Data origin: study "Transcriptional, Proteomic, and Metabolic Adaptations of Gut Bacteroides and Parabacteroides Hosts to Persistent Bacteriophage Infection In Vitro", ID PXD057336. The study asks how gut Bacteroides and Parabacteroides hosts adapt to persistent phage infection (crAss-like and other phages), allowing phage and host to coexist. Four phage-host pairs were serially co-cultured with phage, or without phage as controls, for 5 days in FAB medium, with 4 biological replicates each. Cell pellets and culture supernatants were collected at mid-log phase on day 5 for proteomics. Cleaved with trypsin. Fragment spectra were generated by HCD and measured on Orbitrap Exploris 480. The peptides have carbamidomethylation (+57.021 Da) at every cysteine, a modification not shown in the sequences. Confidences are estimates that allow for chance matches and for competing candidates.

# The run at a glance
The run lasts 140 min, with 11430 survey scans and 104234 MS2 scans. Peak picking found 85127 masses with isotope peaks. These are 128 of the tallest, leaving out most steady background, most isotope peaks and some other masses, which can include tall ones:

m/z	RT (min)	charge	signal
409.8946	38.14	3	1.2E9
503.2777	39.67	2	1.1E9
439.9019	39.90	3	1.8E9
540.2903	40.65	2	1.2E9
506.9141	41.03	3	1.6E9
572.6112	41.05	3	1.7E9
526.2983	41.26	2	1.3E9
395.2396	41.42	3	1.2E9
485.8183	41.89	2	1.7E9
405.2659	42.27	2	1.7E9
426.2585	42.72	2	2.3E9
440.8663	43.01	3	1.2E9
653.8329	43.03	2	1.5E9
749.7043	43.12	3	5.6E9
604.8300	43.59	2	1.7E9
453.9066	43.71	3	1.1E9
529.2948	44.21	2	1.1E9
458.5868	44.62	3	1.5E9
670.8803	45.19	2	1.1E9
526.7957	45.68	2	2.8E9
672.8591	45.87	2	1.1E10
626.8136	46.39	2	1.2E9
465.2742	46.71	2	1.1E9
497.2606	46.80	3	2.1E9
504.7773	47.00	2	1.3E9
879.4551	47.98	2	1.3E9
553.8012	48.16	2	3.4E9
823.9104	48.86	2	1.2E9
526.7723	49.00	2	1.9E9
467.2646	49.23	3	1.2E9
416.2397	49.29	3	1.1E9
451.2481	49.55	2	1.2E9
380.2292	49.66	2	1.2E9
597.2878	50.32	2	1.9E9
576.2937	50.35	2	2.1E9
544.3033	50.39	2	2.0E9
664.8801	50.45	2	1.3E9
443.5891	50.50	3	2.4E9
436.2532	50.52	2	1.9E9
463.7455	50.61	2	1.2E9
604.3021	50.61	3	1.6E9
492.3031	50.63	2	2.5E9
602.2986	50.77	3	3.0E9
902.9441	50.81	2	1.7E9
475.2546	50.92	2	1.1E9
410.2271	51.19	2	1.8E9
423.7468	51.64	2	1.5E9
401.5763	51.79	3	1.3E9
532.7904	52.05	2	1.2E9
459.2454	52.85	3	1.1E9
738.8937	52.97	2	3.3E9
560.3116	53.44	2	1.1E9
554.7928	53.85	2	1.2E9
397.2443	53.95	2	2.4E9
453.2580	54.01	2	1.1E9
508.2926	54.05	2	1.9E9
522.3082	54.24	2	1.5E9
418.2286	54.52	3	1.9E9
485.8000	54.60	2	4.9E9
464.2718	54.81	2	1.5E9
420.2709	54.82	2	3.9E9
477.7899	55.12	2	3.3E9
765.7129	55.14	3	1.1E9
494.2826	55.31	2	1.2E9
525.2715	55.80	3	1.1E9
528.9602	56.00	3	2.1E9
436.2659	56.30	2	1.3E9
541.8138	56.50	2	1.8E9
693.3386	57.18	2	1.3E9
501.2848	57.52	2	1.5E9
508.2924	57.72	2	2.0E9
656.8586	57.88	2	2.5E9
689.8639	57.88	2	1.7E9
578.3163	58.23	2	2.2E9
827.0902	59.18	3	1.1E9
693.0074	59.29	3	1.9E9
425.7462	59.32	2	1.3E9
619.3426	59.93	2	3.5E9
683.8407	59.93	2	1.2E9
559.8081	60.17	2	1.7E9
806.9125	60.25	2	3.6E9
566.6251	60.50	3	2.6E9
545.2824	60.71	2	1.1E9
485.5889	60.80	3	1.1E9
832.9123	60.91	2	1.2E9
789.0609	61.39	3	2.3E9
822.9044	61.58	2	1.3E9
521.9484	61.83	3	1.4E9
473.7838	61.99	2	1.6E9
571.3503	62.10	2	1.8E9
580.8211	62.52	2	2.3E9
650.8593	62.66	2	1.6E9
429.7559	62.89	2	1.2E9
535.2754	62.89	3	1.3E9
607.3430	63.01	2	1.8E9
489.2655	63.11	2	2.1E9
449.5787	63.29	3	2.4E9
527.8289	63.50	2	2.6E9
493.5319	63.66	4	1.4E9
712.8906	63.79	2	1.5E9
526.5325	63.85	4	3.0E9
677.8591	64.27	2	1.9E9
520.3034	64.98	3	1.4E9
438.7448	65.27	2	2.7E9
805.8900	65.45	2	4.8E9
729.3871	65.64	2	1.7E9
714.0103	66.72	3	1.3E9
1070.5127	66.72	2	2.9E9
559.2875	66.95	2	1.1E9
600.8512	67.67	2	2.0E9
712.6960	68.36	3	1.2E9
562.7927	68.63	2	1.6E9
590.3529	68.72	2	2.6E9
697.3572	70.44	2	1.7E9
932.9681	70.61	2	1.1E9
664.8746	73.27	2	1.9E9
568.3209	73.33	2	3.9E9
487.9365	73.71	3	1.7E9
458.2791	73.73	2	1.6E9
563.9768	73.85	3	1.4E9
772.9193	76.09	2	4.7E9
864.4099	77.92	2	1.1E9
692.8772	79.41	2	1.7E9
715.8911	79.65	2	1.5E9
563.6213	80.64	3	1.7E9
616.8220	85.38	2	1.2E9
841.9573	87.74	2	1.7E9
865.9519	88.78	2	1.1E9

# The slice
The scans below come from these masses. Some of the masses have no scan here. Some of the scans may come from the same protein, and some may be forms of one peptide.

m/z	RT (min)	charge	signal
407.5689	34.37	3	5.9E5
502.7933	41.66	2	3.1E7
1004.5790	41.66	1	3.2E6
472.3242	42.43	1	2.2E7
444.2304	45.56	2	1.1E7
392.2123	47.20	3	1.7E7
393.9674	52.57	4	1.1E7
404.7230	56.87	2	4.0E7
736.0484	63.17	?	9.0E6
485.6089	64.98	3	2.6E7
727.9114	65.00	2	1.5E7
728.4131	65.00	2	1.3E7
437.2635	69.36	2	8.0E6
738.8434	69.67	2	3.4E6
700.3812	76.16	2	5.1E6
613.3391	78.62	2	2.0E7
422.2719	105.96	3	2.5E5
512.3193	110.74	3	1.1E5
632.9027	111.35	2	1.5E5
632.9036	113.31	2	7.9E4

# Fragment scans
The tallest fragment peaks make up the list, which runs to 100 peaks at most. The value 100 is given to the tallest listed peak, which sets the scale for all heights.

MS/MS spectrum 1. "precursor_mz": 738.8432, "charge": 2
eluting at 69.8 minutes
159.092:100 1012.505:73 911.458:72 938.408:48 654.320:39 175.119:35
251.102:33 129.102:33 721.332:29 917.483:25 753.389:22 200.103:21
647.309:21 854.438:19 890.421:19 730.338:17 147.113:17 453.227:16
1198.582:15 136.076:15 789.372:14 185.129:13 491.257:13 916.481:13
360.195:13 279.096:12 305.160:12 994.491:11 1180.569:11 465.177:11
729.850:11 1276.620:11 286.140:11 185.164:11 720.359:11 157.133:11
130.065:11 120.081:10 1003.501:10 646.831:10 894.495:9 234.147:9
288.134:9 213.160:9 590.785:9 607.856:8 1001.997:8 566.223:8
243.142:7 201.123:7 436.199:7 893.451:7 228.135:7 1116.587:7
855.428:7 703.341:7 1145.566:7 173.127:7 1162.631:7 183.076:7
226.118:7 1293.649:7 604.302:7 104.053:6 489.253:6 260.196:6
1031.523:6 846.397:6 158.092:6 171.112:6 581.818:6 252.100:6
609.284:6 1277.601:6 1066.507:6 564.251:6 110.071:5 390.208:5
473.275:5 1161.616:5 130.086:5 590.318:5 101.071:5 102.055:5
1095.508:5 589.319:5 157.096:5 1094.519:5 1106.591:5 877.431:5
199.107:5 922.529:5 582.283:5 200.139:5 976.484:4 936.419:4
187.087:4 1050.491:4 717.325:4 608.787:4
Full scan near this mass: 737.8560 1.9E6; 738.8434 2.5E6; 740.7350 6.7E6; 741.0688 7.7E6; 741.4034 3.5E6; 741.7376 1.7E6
Assignments:
y1	175.12
y3	390.21
y4	491.26
y5	654.32
y6	753.39
y7	854.44
y8	911.46
y9	1012.51
y10	1198.58
b2	279.10
b3	465.18
b4	566.22
y1-NH3	158.09
y8-H2O	893.45
y9-H2O	994.49
y10-H2O	1180.57
y10-H2O 2+	590.79
a2	251.10
TV-CO internal	173.13
TV internal	201.12
WT internal	288.13
imm. Y	136.08
imm. W	159.09
Peptide: DYWTGTVYTTNR [99%]
Source protein: AMP nucleosidase (DW712_12645, A0A139KR94, Bacteroides intestinalis)

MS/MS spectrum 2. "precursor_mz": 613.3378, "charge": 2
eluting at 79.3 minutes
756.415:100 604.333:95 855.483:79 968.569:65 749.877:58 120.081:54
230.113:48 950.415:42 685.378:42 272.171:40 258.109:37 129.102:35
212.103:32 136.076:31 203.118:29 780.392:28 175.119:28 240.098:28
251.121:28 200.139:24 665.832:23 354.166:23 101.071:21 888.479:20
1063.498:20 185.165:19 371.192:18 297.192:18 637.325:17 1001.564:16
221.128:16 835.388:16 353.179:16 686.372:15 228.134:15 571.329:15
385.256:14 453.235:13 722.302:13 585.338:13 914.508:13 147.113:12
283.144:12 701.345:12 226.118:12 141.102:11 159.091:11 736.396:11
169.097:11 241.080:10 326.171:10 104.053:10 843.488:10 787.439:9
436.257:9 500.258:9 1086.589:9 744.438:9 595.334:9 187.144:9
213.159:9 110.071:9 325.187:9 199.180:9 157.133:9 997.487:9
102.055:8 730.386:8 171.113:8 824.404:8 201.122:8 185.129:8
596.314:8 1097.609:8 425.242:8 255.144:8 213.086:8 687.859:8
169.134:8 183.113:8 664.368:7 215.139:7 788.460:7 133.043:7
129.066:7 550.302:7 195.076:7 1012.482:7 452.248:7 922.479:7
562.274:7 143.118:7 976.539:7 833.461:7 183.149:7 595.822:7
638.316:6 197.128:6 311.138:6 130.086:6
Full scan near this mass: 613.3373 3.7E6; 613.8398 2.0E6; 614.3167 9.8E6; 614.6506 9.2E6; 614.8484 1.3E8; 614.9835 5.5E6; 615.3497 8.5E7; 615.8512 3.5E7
Assignments:
y1	175.12
y2	272.17
y3	385.26
y4	571.33
y5	685.38
y6	756.42
y7	855.48
y8	968.57
y9	1097.61
b2	258.11
b3	371.19
y2-NH3	255.14
b2-H2O	240.10
b2-NH3	241.08
b3-H2O	353.18
b3-NH3	354.17
b4-H2O	452.25
b4-NH3	453.24
b6-H2O	637.33
b6-NH3	638.32
a1	101.07
a2	230.11
p-H2O 2+	604.33
VA-CO internal	143.12
VA internal	171.11
IV-CO internal	185.17
IV internal	213.16
imm. E	102.06
imm. W	159.09
Peptide: QEIVANWLPR [99%]
Source protein: AMP nucleosidase (DW712_12645, A0A139KR94, Bacteroides intestinalis)
Likely interfering peptide: AGTLPAGPLIDLCYSHR, charge 3, m/z 614.32; its peaks: b2 129.07, y4 562.27, y5 722.30, y6 835.39, y7 950.42, y8 1063.50

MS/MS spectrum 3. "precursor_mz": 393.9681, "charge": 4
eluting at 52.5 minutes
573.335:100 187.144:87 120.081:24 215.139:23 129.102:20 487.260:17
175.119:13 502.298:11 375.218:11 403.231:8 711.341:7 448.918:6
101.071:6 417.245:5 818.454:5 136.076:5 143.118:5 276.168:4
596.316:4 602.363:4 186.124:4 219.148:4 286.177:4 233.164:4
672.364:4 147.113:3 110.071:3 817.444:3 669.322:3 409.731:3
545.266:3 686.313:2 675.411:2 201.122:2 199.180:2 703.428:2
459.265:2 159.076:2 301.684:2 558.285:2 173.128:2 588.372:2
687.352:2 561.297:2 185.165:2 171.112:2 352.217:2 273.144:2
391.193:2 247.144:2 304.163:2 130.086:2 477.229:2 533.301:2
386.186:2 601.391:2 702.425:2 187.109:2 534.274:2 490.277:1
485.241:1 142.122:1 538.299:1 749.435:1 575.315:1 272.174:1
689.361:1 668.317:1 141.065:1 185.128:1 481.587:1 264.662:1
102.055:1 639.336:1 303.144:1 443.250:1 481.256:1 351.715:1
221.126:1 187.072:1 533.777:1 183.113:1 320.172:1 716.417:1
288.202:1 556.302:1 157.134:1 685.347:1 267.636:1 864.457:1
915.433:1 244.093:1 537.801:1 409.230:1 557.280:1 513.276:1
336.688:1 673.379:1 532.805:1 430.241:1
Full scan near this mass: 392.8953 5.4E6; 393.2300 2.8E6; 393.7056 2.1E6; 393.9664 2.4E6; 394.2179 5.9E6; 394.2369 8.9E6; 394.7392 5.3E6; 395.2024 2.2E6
Assignments:
y1	175.12
y2	304.16
y3	417.25
y5	602.36
y5 2+	301.68
y6	749.44
y6 2+	375.22
y7	864.46
y9 2+	537.80
y11 3+	448.92
y12 3+	487.26
b5	596.32
y4-NH3 2+	264.66
b4-H2O	481.26
a2	201.12
imm. E	102.06
imm. F	120.08
Peptide: IDNRPIDFGKIER [99%]
Source protein: ATP-dependent dethiobiotin synthetase BioD (bioD, A0A4Q5HCT5, Bacteroides intestinalis)

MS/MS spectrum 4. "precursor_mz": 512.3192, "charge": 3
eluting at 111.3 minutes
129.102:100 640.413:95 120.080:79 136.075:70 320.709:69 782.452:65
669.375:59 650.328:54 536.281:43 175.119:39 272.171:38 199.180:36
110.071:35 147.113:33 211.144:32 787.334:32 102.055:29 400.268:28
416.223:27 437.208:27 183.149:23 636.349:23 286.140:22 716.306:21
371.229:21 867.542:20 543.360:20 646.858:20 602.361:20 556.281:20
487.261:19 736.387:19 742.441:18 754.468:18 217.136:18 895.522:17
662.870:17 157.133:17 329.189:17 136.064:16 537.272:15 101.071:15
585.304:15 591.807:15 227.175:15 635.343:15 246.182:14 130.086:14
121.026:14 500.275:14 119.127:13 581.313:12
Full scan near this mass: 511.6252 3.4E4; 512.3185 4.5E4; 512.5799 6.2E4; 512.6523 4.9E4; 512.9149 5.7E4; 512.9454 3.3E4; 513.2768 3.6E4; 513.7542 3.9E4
Assignments:
y1	175.12
y5	543.36
y6	640.41
y6 2+	320.71
b5	556.28
b6	669.38
b7	782.45
b8	895.52
a8	867.54
IGD internal	286.14
Peptide: NRIGDLILPIAAIR [90%]
Source protein: AMP nucleosidase (DW712_12645, A0A139KR94, Bacteroides intestinalis)

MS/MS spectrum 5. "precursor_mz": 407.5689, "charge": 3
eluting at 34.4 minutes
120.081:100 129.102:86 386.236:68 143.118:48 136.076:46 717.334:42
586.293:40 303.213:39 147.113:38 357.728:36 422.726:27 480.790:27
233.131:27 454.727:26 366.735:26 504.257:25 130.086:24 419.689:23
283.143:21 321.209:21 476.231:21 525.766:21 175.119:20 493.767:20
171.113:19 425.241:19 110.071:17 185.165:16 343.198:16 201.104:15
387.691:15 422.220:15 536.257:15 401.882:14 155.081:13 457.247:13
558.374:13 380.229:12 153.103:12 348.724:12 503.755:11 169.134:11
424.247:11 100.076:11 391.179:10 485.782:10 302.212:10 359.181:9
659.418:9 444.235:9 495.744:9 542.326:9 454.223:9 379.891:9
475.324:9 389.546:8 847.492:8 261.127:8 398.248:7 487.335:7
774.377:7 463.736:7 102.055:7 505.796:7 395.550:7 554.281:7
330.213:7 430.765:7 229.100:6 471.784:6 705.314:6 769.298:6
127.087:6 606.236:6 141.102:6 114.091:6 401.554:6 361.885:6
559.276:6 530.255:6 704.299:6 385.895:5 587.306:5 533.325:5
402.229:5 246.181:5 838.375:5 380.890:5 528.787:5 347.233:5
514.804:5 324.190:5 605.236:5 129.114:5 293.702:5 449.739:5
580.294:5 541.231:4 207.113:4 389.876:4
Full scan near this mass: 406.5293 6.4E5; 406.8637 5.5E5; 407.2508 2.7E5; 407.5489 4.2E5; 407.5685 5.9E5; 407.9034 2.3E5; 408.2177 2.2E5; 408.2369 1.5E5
Assignments:
y1	147.11
y2	246.18
y4	475.32
y5 2+	302.21
y6 2+	366.74
y7	847.49
y7 2+	424.25
y8 2+	480.79
b2	261.13
y1-H2O	129.10
y1-NH3	130.09
y5-NH3 2+	293.70
y6-H2O 2+	357.73
y8-H2O 2+	471.78
b4-CH4SO	425.24
b5-CH4SO	554.28
b9-H2O 2+	528.79
a2	233.13
p-CH4SO 3+	386.24
imm. E	102.06
Peptide: M[Oxidation]IIDEKKTVK [99%]
Source protein: AMP nucleosidase (DW712_12645, A0A139KR94, Bacteroides intestinalis)

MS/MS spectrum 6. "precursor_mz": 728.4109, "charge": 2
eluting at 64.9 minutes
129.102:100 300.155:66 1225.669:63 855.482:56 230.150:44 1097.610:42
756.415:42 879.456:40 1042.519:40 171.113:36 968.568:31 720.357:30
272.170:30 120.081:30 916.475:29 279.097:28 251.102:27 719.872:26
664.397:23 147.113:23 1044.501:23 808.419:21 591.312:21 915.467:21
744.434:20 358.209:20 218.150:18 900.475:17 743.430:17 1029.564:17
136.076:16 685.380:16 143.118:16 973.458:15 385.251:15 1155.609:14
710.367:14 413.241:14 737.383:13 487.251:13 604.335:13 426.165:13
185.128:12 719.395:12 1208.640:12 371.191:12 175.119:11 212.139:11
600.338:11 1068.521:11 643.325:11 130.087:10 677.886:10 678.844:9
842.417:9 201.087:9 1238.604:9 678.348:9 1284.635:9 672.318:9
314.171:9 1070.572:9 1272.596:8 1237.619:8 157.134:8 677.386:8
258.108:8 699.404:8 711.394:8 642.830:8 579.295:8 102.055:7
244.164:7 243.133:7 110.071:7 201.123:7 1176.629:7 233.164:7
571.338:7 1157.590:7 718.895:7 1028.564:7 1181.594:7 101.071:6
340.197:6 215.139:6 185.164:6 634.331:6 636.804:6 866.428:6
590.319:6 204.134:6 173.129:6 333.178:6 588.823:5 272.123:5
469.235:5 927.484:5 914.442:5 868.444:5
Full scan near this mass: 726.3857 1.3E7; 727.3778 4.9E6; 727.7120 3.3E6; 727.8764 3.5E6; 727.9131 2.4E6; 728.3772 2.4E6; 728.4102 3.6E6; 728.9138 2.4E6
Assignments:
y1	175.12
y2	272.17
y4	571.34
y5	685.38
y6	756.42
y7	855.48
y8	968.57
y9	1097.61
y10	1225.67
y11 2+	677.39
b2	230.15
b3	358.21
b4	487.25
b5	600.34
b6	699.40
b9	1070.57
y10-NH3	1208.64
y10-H2O 2+	604.34
b2-H2O	212.14
b3-H2O	340.20
p-NH3 2+	719.40
QEI internal	371.19
EIVA internal	413.24
imm. Q	101.07
imm. E	102.06
y11 2+ M+1	677.89
Peptide: TKQEIVANWLPR isolated at M+1 [99%]
Source protein: AMP nucleosidase (DW712_12645, A0A139KR94, Bacteroides intestinalis)

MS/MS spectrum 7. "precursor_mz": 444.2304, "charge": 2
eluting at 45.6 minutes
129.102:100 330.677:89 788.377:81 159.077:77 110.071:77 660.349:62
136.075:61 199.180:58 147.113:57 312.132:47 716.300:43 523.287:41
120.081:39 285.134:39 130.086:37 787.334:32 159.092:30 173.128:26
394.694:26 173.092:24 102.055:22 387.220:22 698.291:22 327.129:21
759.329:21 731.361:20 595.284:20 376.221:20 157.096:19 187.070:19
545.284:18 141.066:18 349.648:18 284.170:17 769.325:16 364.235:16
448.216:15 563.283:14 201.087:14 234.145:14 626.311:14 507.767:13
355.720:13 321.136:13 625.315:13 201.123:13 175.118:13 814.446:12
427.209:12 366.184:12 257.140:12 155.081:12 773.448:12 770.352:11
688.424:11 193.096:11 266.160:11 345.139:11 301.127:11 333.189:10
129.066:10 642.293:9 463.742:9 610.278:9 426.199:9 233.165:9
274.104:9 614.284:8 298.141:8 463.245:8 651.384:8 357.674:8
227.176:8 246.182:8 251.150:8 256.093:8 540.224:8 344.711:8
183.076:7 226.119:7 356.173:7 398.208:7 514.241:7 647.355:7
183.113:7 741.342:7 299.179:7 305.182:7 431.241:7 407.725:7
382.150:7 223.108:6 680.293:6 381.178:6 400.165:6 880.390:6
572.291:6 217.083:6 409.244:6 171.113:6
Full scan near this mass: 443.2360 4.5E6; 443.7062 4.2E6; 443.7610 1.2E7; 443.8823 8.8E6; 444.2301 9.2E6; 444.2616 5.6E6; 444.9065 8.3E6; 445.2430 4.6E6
Assignments:
y1	147.11
y2	284.17
y3	431.24
y4	545.28
y5	731.36
y5 2+	366.18
y6	788.38
y6 2+	394.69
b2	157.10
b6	741.34
y1-NH3	130.09
y2-H2O	266.16
y5-NH3 2+	357.67
a2	129.10
imm. H	110.07
imm. F	120.08
imm. W	159.09
Peptide: VGWNFHK [99%]
Source protein: Glutathione peroxidase (HMPREF2531_02264, A0A139LGQ0, Bacteroides intestinalis)

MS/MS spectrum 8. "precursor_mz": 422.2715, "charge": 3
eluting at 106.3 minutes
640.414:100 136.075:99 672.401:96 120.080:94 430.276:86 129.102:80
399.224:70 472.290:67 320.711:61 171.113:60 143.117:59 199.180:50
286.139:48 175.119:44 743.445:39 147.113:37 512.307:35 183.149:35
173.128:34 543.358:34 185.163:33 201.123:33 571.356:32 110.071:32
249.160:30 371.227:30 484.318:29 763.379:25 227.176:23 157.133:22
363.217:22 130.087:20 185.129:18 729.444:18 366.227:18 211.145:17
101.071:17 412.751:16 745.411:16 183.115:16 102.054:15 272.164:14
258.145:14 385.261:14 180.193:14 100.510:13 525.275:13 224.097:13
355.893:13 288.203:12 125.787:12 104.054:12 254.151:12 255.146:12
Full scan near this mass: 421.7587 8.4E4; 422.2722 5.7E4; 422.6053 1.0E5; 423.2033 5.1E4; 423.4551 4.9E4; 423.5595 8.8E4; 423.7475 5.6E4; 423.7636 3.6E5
Compared with scan 4, the neutral mass is about 270.14 Da lighter. Shared peaks include scan 4's y1, y5, y6 and y6 2+. Moved by the same mass: that scan's b5 to 286.14 (b3 here), b6 to 399.22 (b4 here), b7 to 512.31 (b5 here).
Assignments:
y1	175.12
y2	288.20
y4	430.28
y5	543.36
y6	640.41
y6 2+	320.71
b2	171.11
b3	286.14
b4	399.22
b5	512.31
a2	143.12
a3	258.15
Peptide: IGDLILPIAAIR [75%]; else LGDLILPIAAIR [25%]
Leucine and isoleucine cannot be told apart here.
Source protein: AMP nucleosidase (DW712_12645, A0A139KR94, Bacteroides intestinalis)
Likely interfering peptide: VATVSLPR, charge 2, m/z 421.76; its peaks: b4 371.23, y4 472.29, y5 571.36, y6 672.40, y7 743.45

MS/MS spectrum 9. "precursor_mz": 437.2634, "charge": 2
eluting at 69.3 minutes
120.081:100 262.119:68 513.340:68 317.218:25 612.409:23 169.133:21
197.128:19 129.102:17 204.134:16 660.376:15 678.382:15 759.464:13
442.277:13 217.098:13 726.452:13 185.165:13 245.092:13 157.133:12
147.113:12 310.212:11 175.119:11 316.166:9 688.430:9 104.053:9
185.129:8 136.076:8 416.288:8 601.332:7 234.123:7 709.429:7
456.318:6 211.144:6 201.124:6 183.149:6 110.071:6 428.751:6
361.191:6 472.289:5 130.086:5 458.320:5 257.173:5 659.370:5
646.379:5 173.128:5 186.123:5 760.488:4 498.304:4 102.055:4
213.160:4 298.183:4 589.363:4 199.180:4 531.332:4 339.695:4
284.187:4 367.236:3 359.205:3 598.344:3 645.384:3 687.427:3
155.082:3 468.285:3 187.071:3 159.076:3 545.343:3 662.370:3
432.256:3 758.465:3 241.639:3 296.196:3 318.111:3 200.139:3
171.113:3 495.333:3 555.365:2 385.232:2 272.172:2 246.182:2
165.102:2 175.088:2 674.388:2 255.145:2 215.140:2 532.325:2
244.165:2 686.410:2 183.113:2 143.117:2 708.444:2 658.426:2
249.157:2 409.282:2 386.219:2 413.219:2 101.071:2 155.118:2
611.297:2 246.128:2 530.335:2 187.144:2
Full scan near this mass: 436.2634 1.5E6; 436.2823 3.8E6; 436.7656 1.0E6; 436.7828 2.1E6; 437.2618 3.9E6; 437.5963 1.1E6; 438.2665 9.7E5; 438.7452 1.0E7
Assignments:
y1	147.11
y2	204.13
y3	317.22
y4	416.29
y5	513.34
y5 2+	257.17
y6	612.41
y7	726.45
b2	262.12
b3	361.19
y1-H2O	129.10
y1-NH3	130.09
y2-H2O	186.12
y7-NH3	709.43
b2-NH3	245.09
a2	234.12
p-NH3 2+	428.75
LG-CO internal	143.12
VP-CO internal	169.13
LG internal	171.11
VL-CO internal	185.17
VP internal	197.13
VL internal	213.16
VPV internal	296.20
PVL internal	310.21
PVLG internal	367.24
VPVL internal	409.28
imm. F	120.08
Peptide: FNVPVLGK [99%]
Source protein: AMP nucleosidase (DW712_12645, A0A139KR94, Bacteroides intestinalis)

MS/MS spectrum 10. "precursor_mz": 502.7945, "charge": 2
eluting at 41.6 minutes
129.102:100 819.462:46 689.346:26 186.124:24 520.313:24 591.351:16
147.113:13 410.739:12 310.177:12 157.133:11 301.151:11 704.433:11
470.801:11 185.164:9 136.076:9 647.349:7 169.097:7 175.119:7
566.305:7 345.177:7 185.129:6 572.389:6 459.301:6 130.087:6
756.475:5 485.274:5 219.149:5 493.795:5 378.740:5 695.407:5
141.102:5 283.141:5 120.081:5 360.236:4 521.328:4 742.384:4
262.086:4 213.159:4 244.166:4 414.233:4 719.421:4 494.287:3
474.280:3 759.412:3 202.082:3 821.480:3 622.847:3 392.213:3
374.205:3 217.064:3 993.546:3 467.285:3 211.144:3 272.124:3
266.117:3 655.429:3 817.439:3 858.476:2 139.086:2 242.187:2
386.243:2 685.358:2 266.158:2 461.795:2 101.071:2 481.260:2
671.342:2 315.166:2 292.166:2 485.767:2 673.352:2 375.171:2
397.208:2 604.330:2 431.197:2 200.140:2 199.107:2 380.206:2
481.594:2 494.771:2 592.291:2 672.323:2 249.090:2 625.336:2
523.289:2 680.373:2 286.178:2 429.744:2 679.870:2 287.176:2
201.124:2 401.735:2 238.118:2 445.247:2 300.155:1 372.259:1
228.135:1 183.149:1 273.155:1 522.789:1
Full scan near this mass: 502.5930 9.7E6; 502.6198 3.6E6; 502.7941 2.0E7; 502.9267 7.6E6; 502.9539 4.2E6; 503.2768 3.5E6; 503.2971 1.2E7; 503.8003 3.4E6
Assignments:
y1	147.11
y2	310.18
y4	520.31
y5	591.35
y6	704.43
y7	819.46
y8 2+	474.28
b2	186.12
b3	301.15
b4	414.23
b5	485.27
b7	695.41
b8	858.48
b8 2+	429.74
y1-H2O	129.10
y1-NH3	130.09
y2-H2O	292.17
b2-NH3	169.10
b3-H2O	283.14
b4-NH3	397.21
b4-NH3 2+	199.11
a3	273.16
a4	386.24
DIA internal	300.16
PLY internal	374.21
APLY internal	445.25
imm. Y	136.08
Peptide: GKDIAPLYK [99%]
Source protein: Glutathione peroxidase (HMPREF2531_02264, A0A139LGQ0, Bacteroides intestinalis)
Likely interfering peptide: ALTM[Oxidation]LVGKR, charge 2, m/z 502.80; its peaks: y1 175.12, b2 185.13, b3 286.18, y3 360.24, y4 459.30, y5 572.39, y6 719.42

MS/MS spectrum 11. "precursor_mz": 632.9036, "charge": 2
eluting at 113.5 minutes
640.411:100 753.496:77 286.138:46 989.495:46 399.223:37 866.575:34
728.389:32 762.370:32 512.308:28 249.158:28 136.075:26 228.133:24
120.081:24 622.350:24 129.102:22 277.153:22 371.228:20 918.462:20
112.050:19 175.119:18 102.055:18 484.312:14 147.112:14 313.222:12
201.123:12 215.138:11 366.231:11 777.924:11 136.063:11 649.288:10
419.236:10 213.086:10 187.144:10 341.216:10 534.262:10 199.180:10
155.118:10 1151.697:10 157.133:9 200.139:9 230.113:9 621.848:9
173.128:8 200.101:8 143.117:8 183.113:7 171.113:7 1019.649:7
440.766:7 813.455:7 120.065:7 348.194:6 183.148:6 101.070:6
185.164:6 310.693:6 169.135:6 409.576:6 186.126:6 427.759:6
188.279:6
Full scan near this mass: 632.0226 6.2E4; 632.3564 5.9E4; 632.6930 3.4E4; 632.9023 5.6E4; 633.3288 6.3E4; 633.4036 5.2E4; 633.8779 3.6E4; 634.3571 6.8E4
Relative to scan 4, this peptide measures about 270.14 Da lighter. The peaks in common include that scan's y1 and y6. Moved by the same mass: scan 4's b5 to 286.14 (b3 here), b6 to 399.22 (b4 here), b7 to 512.31 (b5 here).
Assignments:
y1	175.12
y6	640.41
y7	753.50
y8	866.58
y11	1151.70
b2	171.11
b3	286.14
b4	399.22
b5	512.31
a2	143.12
a4	371.23
a5	484.31
Peptide: IGDLILPIAAIR [75%]; else LGDLILPIAAIR [25%]
Leucine and isoleucine cannot be told apart here.
Source protein: AMP nucleosidase (DW712_12645, A0A139KR94, Bacteroides intestinalis)
Likely interfering peptide: YLAGVLDSNASR, charge 2, m/z 633.33; its peaks: b2 277.15, y5 534.26, y6 649.29, y7 762.37, y9 918.46, y10 989.50

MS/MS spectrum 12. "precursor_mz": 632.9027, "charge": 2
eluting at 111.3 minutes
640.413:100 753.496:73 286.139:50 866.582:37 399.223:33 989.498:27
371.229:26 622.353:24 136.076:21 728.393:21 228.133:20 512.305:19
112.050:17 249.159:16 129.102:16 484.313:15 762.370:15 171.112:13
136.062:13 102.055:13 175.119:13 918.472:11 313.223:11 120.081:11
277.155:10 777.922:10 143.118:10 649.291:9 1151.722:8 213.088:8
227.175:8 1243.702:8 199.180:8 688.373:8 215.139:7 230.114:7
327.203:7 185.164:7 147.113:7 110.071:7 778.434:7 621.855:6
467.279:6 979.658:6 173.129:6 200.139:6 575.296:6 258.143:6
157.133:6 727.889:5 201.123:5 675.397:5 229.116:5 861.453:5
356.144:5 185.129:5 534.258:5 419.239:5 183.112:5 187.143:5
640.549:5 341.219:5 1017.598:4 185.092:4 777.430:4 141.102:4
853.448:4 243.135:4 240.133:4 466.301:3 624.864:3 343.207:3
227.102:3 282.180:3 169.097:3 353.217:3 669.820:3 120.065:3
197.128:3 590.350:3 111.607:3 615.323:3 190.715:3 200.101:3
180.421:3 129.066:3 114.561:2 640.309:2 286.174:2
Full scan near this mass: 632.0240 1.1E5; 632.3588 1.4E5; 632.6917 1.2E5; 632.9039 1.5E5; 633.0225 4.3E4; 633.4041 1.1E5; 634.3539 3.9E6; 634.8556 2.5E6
Against scan 4, this peptide measures about 270.14 Da lighter. Shared peaks include scan 4's y1 and y6. Moved by the same mass: scan 4's b5 to 286.14 (b3 here), b6 to 399.22 (b4 here), b7 to 512.31 (b5 here).
Assignments:
y1	175.12
y6	640.41
y7	753.50
y8	866.58
y9	979.66
y11	1151.72
b2	171.11
b3	286.14
b4	399.22
b5	512.31
a2	143.12
a3	258.14
a4	371.23
a5	484.31
PIA internal	282.18
PIAA internal	353.22
PIAAI internal	466.30
Peptide: IGDLILPIAAIR [75%]; else LGDLILPIAAIR [25%]
Leucine and isoleucine cannot be told apart here.
Source protein: AMP nucleosidase (DW712_12645, A0A139KR94, Bacteroides intestinalis)

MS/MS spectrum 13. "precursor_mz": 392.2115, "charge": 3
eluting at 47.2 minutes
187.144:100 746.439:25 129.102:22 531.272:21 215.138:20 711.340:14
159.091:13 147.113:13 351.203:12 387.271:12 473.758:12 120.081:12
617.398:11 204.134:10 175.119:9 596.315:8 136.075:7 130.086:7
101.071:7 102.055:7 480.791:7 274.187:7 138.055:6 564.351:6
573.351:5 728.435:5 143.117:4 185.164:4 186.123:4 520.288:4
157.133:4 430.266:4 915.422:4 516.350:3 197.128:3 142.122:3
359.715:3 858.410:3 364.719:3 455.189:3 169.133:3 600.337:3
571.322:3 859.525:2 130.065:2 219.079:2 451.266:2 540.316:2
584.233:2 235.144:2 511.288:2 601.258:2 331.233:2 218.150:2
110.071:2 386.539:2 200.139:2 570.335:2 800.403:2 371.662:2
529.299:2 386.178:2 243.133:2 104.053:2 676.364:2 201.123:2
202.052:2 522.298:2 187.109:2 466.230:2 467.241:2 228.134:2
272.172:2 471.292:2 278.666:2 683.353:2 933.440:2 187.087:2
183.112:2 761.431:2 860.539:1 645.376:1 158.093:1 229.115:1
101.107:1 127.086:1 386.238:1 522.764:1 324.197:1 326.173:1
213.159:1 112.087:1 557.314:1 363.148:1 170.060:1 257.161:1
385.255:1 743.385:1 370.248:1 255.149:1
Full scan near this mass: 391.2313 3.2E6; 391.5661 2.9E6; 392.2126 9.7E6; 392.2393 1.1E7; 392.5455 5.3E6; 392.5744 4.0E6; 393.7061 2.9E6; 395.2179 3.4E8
Relative to scan 3, the neutral mass is about 398.23 Da lighter. Shared peaks include that scan's b5. Moved by the same mass: that scan's y5 to 204.13 (y2 here), y6 to 351.20 (y3 here), y7 to 466.23 (y4 here).
Assignments:
y1	147.11
y2	204.13
y3	351.20
y4	466.23
y6	676.36
y8 2+	473.76
y9 2+	531.27
b2	229.12
b5	596.32
y1-H2O	129.10
y1-NH3	130.09
y2-H2O	186.12
y2-NH3	187.11
y9-NH3 2+	522.76
a2	201.12
p-NH3 3+	386.54
PID internal	326.17
DNR internal	386.18
imm. K	101.11
imm. R-NH3	112.09
imm. F	120.08
Peptide: IDNRPIDFGK [90%]; else LDNRPIDFGK [10%]
Leucine and isoleucine cannot be told apart here.
Source protein: ATP-dependent dethiobiotin synthetase BioD (bioD, A0A4Q5HCT5, Bacteroides intestinalis)
Likely interfering peptide: TITLETGKLAK, charge 3, m/z 392.24; its peaks: b2 215.14, y2 218.15, y3 331.23, y5 516.35, y6 617.40, y7 746.44, y8 859.53

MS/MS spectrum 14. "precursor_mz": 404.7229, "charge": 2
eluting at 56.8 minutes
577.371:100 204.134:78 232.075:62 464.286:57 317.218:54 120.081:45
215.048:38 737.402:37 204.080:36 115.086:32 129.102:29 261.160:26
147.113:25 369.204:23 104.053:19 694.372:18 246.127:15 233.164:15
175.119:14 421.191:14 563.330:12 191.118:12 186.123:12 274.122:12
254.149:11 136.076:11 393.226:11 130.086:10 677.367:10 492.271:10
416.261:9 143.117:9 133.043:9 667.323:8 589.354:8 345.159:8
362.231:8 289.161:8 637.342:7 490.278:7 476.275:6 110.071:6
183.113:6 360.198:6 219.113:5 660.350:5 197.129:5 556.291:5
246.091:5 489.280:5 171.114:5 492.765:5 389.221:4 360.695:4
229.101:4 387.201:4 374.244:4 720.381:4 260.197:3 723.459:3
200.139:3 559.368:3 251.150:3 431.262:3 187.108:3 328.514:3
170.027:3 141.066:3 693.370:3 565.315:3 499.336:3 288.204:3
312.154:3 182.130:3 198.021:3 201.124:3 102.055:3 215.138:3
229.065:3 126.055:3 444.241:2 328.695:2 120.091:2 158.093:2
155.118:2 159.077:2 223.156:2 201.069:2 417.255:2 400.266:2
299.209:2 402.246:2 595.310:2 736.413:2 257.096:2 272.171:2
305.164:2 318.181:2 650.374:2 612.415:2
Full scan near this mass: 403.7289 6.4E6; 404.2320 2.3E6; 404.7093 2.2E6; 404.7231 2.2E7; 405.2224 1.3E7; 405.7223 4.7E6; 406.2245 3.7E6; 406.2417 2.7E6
Assignments:
y1	147.11
y2	204.13
y3	317.22
y4	464.29
y5	577.37
y6	737.40
y6 2+	369.20
b2	232.08
b3	345.16
y1-H2O	129.10
y1-NH3	130.09
y2-H2O	186.12
y2-NH3	187.11
y3-H2O	299.21
y6-NH3	720.38
y6-NH3 2+	360.70
a2	204.08
LG-CO internal	143.12
LG internal	171.11
LF-CO internal	233.16
CL-CO internal	246.13
LF internal	261.16
CL internal	274.12
FLG internal	318.18
LFL internal	374.24
CLF internal	421.19
LFLG internal	431.26
imm. F	120.08
imm. C(cam)	133.04
Peptide: ACLFLGK [99%]
Source protein: AMP nucleosidase (DW712_12645, A0A139KR94, Bacteroides intestinalis)

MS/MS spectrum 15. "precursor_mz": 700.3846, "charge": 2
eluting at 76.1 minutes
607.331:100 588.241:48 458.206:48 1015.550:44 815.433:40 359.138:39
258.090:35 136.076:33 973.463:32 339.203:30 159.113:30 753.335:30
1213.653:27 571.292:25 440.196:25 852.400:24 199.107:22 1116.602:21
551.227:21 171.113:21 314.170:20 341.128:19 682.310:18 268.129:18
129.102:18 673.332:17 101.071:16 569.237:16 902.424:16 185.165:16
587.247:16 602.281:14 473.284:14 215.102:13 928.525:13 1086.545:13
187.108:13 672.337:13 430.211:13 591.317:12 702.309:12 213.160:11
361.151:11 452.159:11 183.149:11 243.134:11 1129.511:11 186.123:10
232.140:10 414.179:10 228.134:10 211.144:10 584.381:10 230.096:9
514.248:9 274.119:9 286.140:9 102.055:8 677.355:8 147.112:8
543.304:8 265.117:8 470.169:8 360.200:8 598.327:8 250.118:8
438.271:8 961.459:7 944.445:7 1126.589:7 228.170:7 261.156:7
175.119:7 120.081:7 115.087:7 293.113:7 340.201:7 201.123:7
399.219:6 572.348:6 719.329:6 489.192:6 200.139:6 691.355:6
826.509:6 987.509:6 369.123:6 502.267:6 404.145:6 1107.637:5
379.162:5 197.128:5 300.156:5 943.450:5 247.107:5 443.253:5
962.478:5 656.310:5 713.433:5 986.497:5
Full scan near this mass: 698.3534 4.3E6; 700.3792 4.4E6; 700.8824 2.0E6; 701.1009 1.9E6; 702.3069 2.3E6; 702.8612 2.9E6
Assignments:
y1	175.12
y2	232.14
y3	360.20
y4	473.28
y5	572.35
y7	815.43
y8	928.53
y9	1015.55
y10	1116.60
y11	1213.65
y11 2+	607.33
b2	187.11
y7-H2O 2+	399.22
y11-H2O 2+	598.33
a2	159.11
PTS-H2O internal	268.13
PTS internal	286.14
PTSID internal	514.25
imm. Q	101.07
Peptide: SVPTSIDQVLQGR [90%]
Source protein: TonB-dependent receptor (DWX27_12505, A0A3E4KZP2, Bacteroides intestinalis)

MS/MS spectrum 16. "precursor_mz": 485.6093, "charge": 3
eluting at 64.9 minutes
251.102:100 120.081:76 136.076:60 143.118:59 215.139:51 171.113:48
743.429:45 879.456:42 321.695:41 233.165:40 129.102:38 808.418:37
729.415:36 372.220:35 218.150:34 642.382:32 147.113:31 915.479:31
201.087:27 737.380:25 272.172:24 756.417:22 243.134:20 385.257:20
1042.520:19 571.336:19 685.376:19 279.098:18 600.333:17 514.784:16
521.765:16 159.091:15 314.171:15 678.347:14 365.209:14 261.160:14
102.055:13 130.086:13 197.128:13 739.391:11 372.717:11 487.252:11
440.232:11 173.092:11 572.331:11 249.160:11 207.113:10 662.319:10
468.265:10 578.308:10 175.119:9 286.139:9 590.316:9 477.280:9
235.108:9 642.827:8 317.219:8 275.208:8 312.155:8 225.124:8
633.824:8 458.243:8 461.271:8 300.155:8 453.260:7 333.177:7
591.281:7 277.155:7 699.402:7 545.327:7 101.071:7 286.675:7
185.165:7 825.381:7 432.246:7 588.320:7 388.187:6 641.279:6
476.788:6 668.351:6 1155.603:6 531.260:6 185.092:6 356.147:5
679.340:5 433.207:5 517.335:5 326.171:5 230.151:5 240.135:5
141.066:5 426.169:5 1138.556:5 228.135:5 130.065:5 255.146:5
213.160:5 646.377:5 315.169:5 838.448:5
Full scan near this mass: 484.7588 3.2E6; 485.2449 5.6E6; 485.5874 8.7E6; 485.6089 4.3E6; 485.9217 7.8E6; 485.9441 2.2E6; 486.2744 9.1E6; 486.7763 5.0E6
Relative to scan 2, this peptide measures about 229.15 Da heavier. The peaks in common include that scan's y1, y2, y3, y4, y5 and y6. Shifted by that mass: scan 2's b2 to 487.25 (b4 here), b3 to 600.33 (b5 here).
Assignments:
y1	175.12
y2	272.17
y3	385.26
y4	571.34
y5	685.38
y6	756.42
b2	230.15
b4	487.25
b5	600.33
b6	699.40
y2-NH3	255.15
y5-NH3	668.35
y6-NH3	739.39
imm. Q	101.07
imm. E	102.06
imm. W	159.09
Peptide: TKQEIVANWLPR [90%]
Source protein: AMP nucleosidase (DW712_12645, A0A139KR94, Bacteroides intestinalis)
Likely interfering peptide: VAELYAAFEKDAK, charge 3, m/z 485.59; its peaks: y1 147.11, b2 171.11, y2 218.15, b3 300.16, y3 333.18, y4 461.27, y5 590.32, y6 737.38, y7 808.42, y8 879.46, y9 1042.52, y10 1155.60

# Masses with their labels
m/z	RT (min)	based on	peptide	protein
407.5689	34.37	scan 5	M[Oxidation]IIDEKKTVK	AMP nucleosidase (A0A139KR94)
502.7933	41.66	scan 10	GKDIAPLYK	Glutathione peroxidase (A0A139LGQ0)
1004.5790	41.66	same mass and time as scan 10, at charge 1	GKDIAPLYK	Glutathione peroxidase (A0A139LGQ0)
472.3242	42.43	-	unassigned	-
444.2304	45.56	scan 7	VGWNFHK	Glutathione peroxidase (A0A139LGQ0)
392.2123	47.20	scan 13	IDNRPIDFGK	bioD
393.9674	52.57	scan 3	IDNRPIDFGKIER	bioD
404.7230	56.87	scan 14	ACLFLGK	AMP nucleosidase (A0A139KR94)
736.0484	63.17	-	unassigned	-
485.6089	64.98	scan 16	TKQEIVANWLPR	AMP nucleosidase (A0A139KR94)
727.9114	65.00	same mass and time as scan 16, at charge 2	TKQEIVANWLPR	AMP nucleosidase (A0A139KR94)
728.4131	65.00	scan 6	TKQEIVANWLPR isolated at M+1	AMP nucleosidase (A0A139KR94)
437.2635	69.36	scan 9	FNVPVLGK	AMP nucleosidase (A0A139KR94)
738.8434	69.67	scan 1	DYWTGTVYTTNR	AMP nucleosidase (A0A139KR94)
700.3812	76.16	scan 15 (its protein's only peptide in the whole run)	SVPTSIDQVLQGR	TonB-dependent receptor (A0A3E4KZP2) (rests on one peptide)
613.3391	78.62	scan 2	QEIVANWLPR	AMP nucleosidase (A0A139KR94)
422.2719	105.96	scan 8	IGDLILPIAAIR (I or L uncertain)	AMP nucleosidase (A0A139KR94)
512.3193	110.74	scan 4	NRIGDLILPIAAIR	AMP nucleosidase (A0A139KR94)
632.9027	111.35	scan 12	IGDLILPIAAIR (I or L uncertain)	AMP nucleosidase (A0A139KR94)
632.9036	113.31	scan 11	IGDLILPIAAIR (I or L uncertain)	AMP nucleosidase (A0A139KR94)

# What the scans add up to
- Scans 1, 2, 4, 5, 6, 8, 9, 11, 12, 14 and 16: 8 peptides of AMP nucleosidase (DW712_12645, A0A139KR94, Bacteroides intestinalis). These scans cover residues 3-14, 43-50, 88-94, 102-115, 150-161 and 243-252 of its 258 residues.
- Scans 3 and 13: 2 peptides of ATP-dependent dethiobiotin synthetase BioD (bioD, A0A4Q5HCT5, Bacteroides intestinalis). These scans cover residues 89-101 of its 213 residues.
- Scans 7 and 10: 2 peptides of Glutathione peroxidase (HMPREF2531_02264, A0A139LGQ0, Bacteroides intestinalis). These scans cover residues 138-146 and 161-167 of its 197 residues.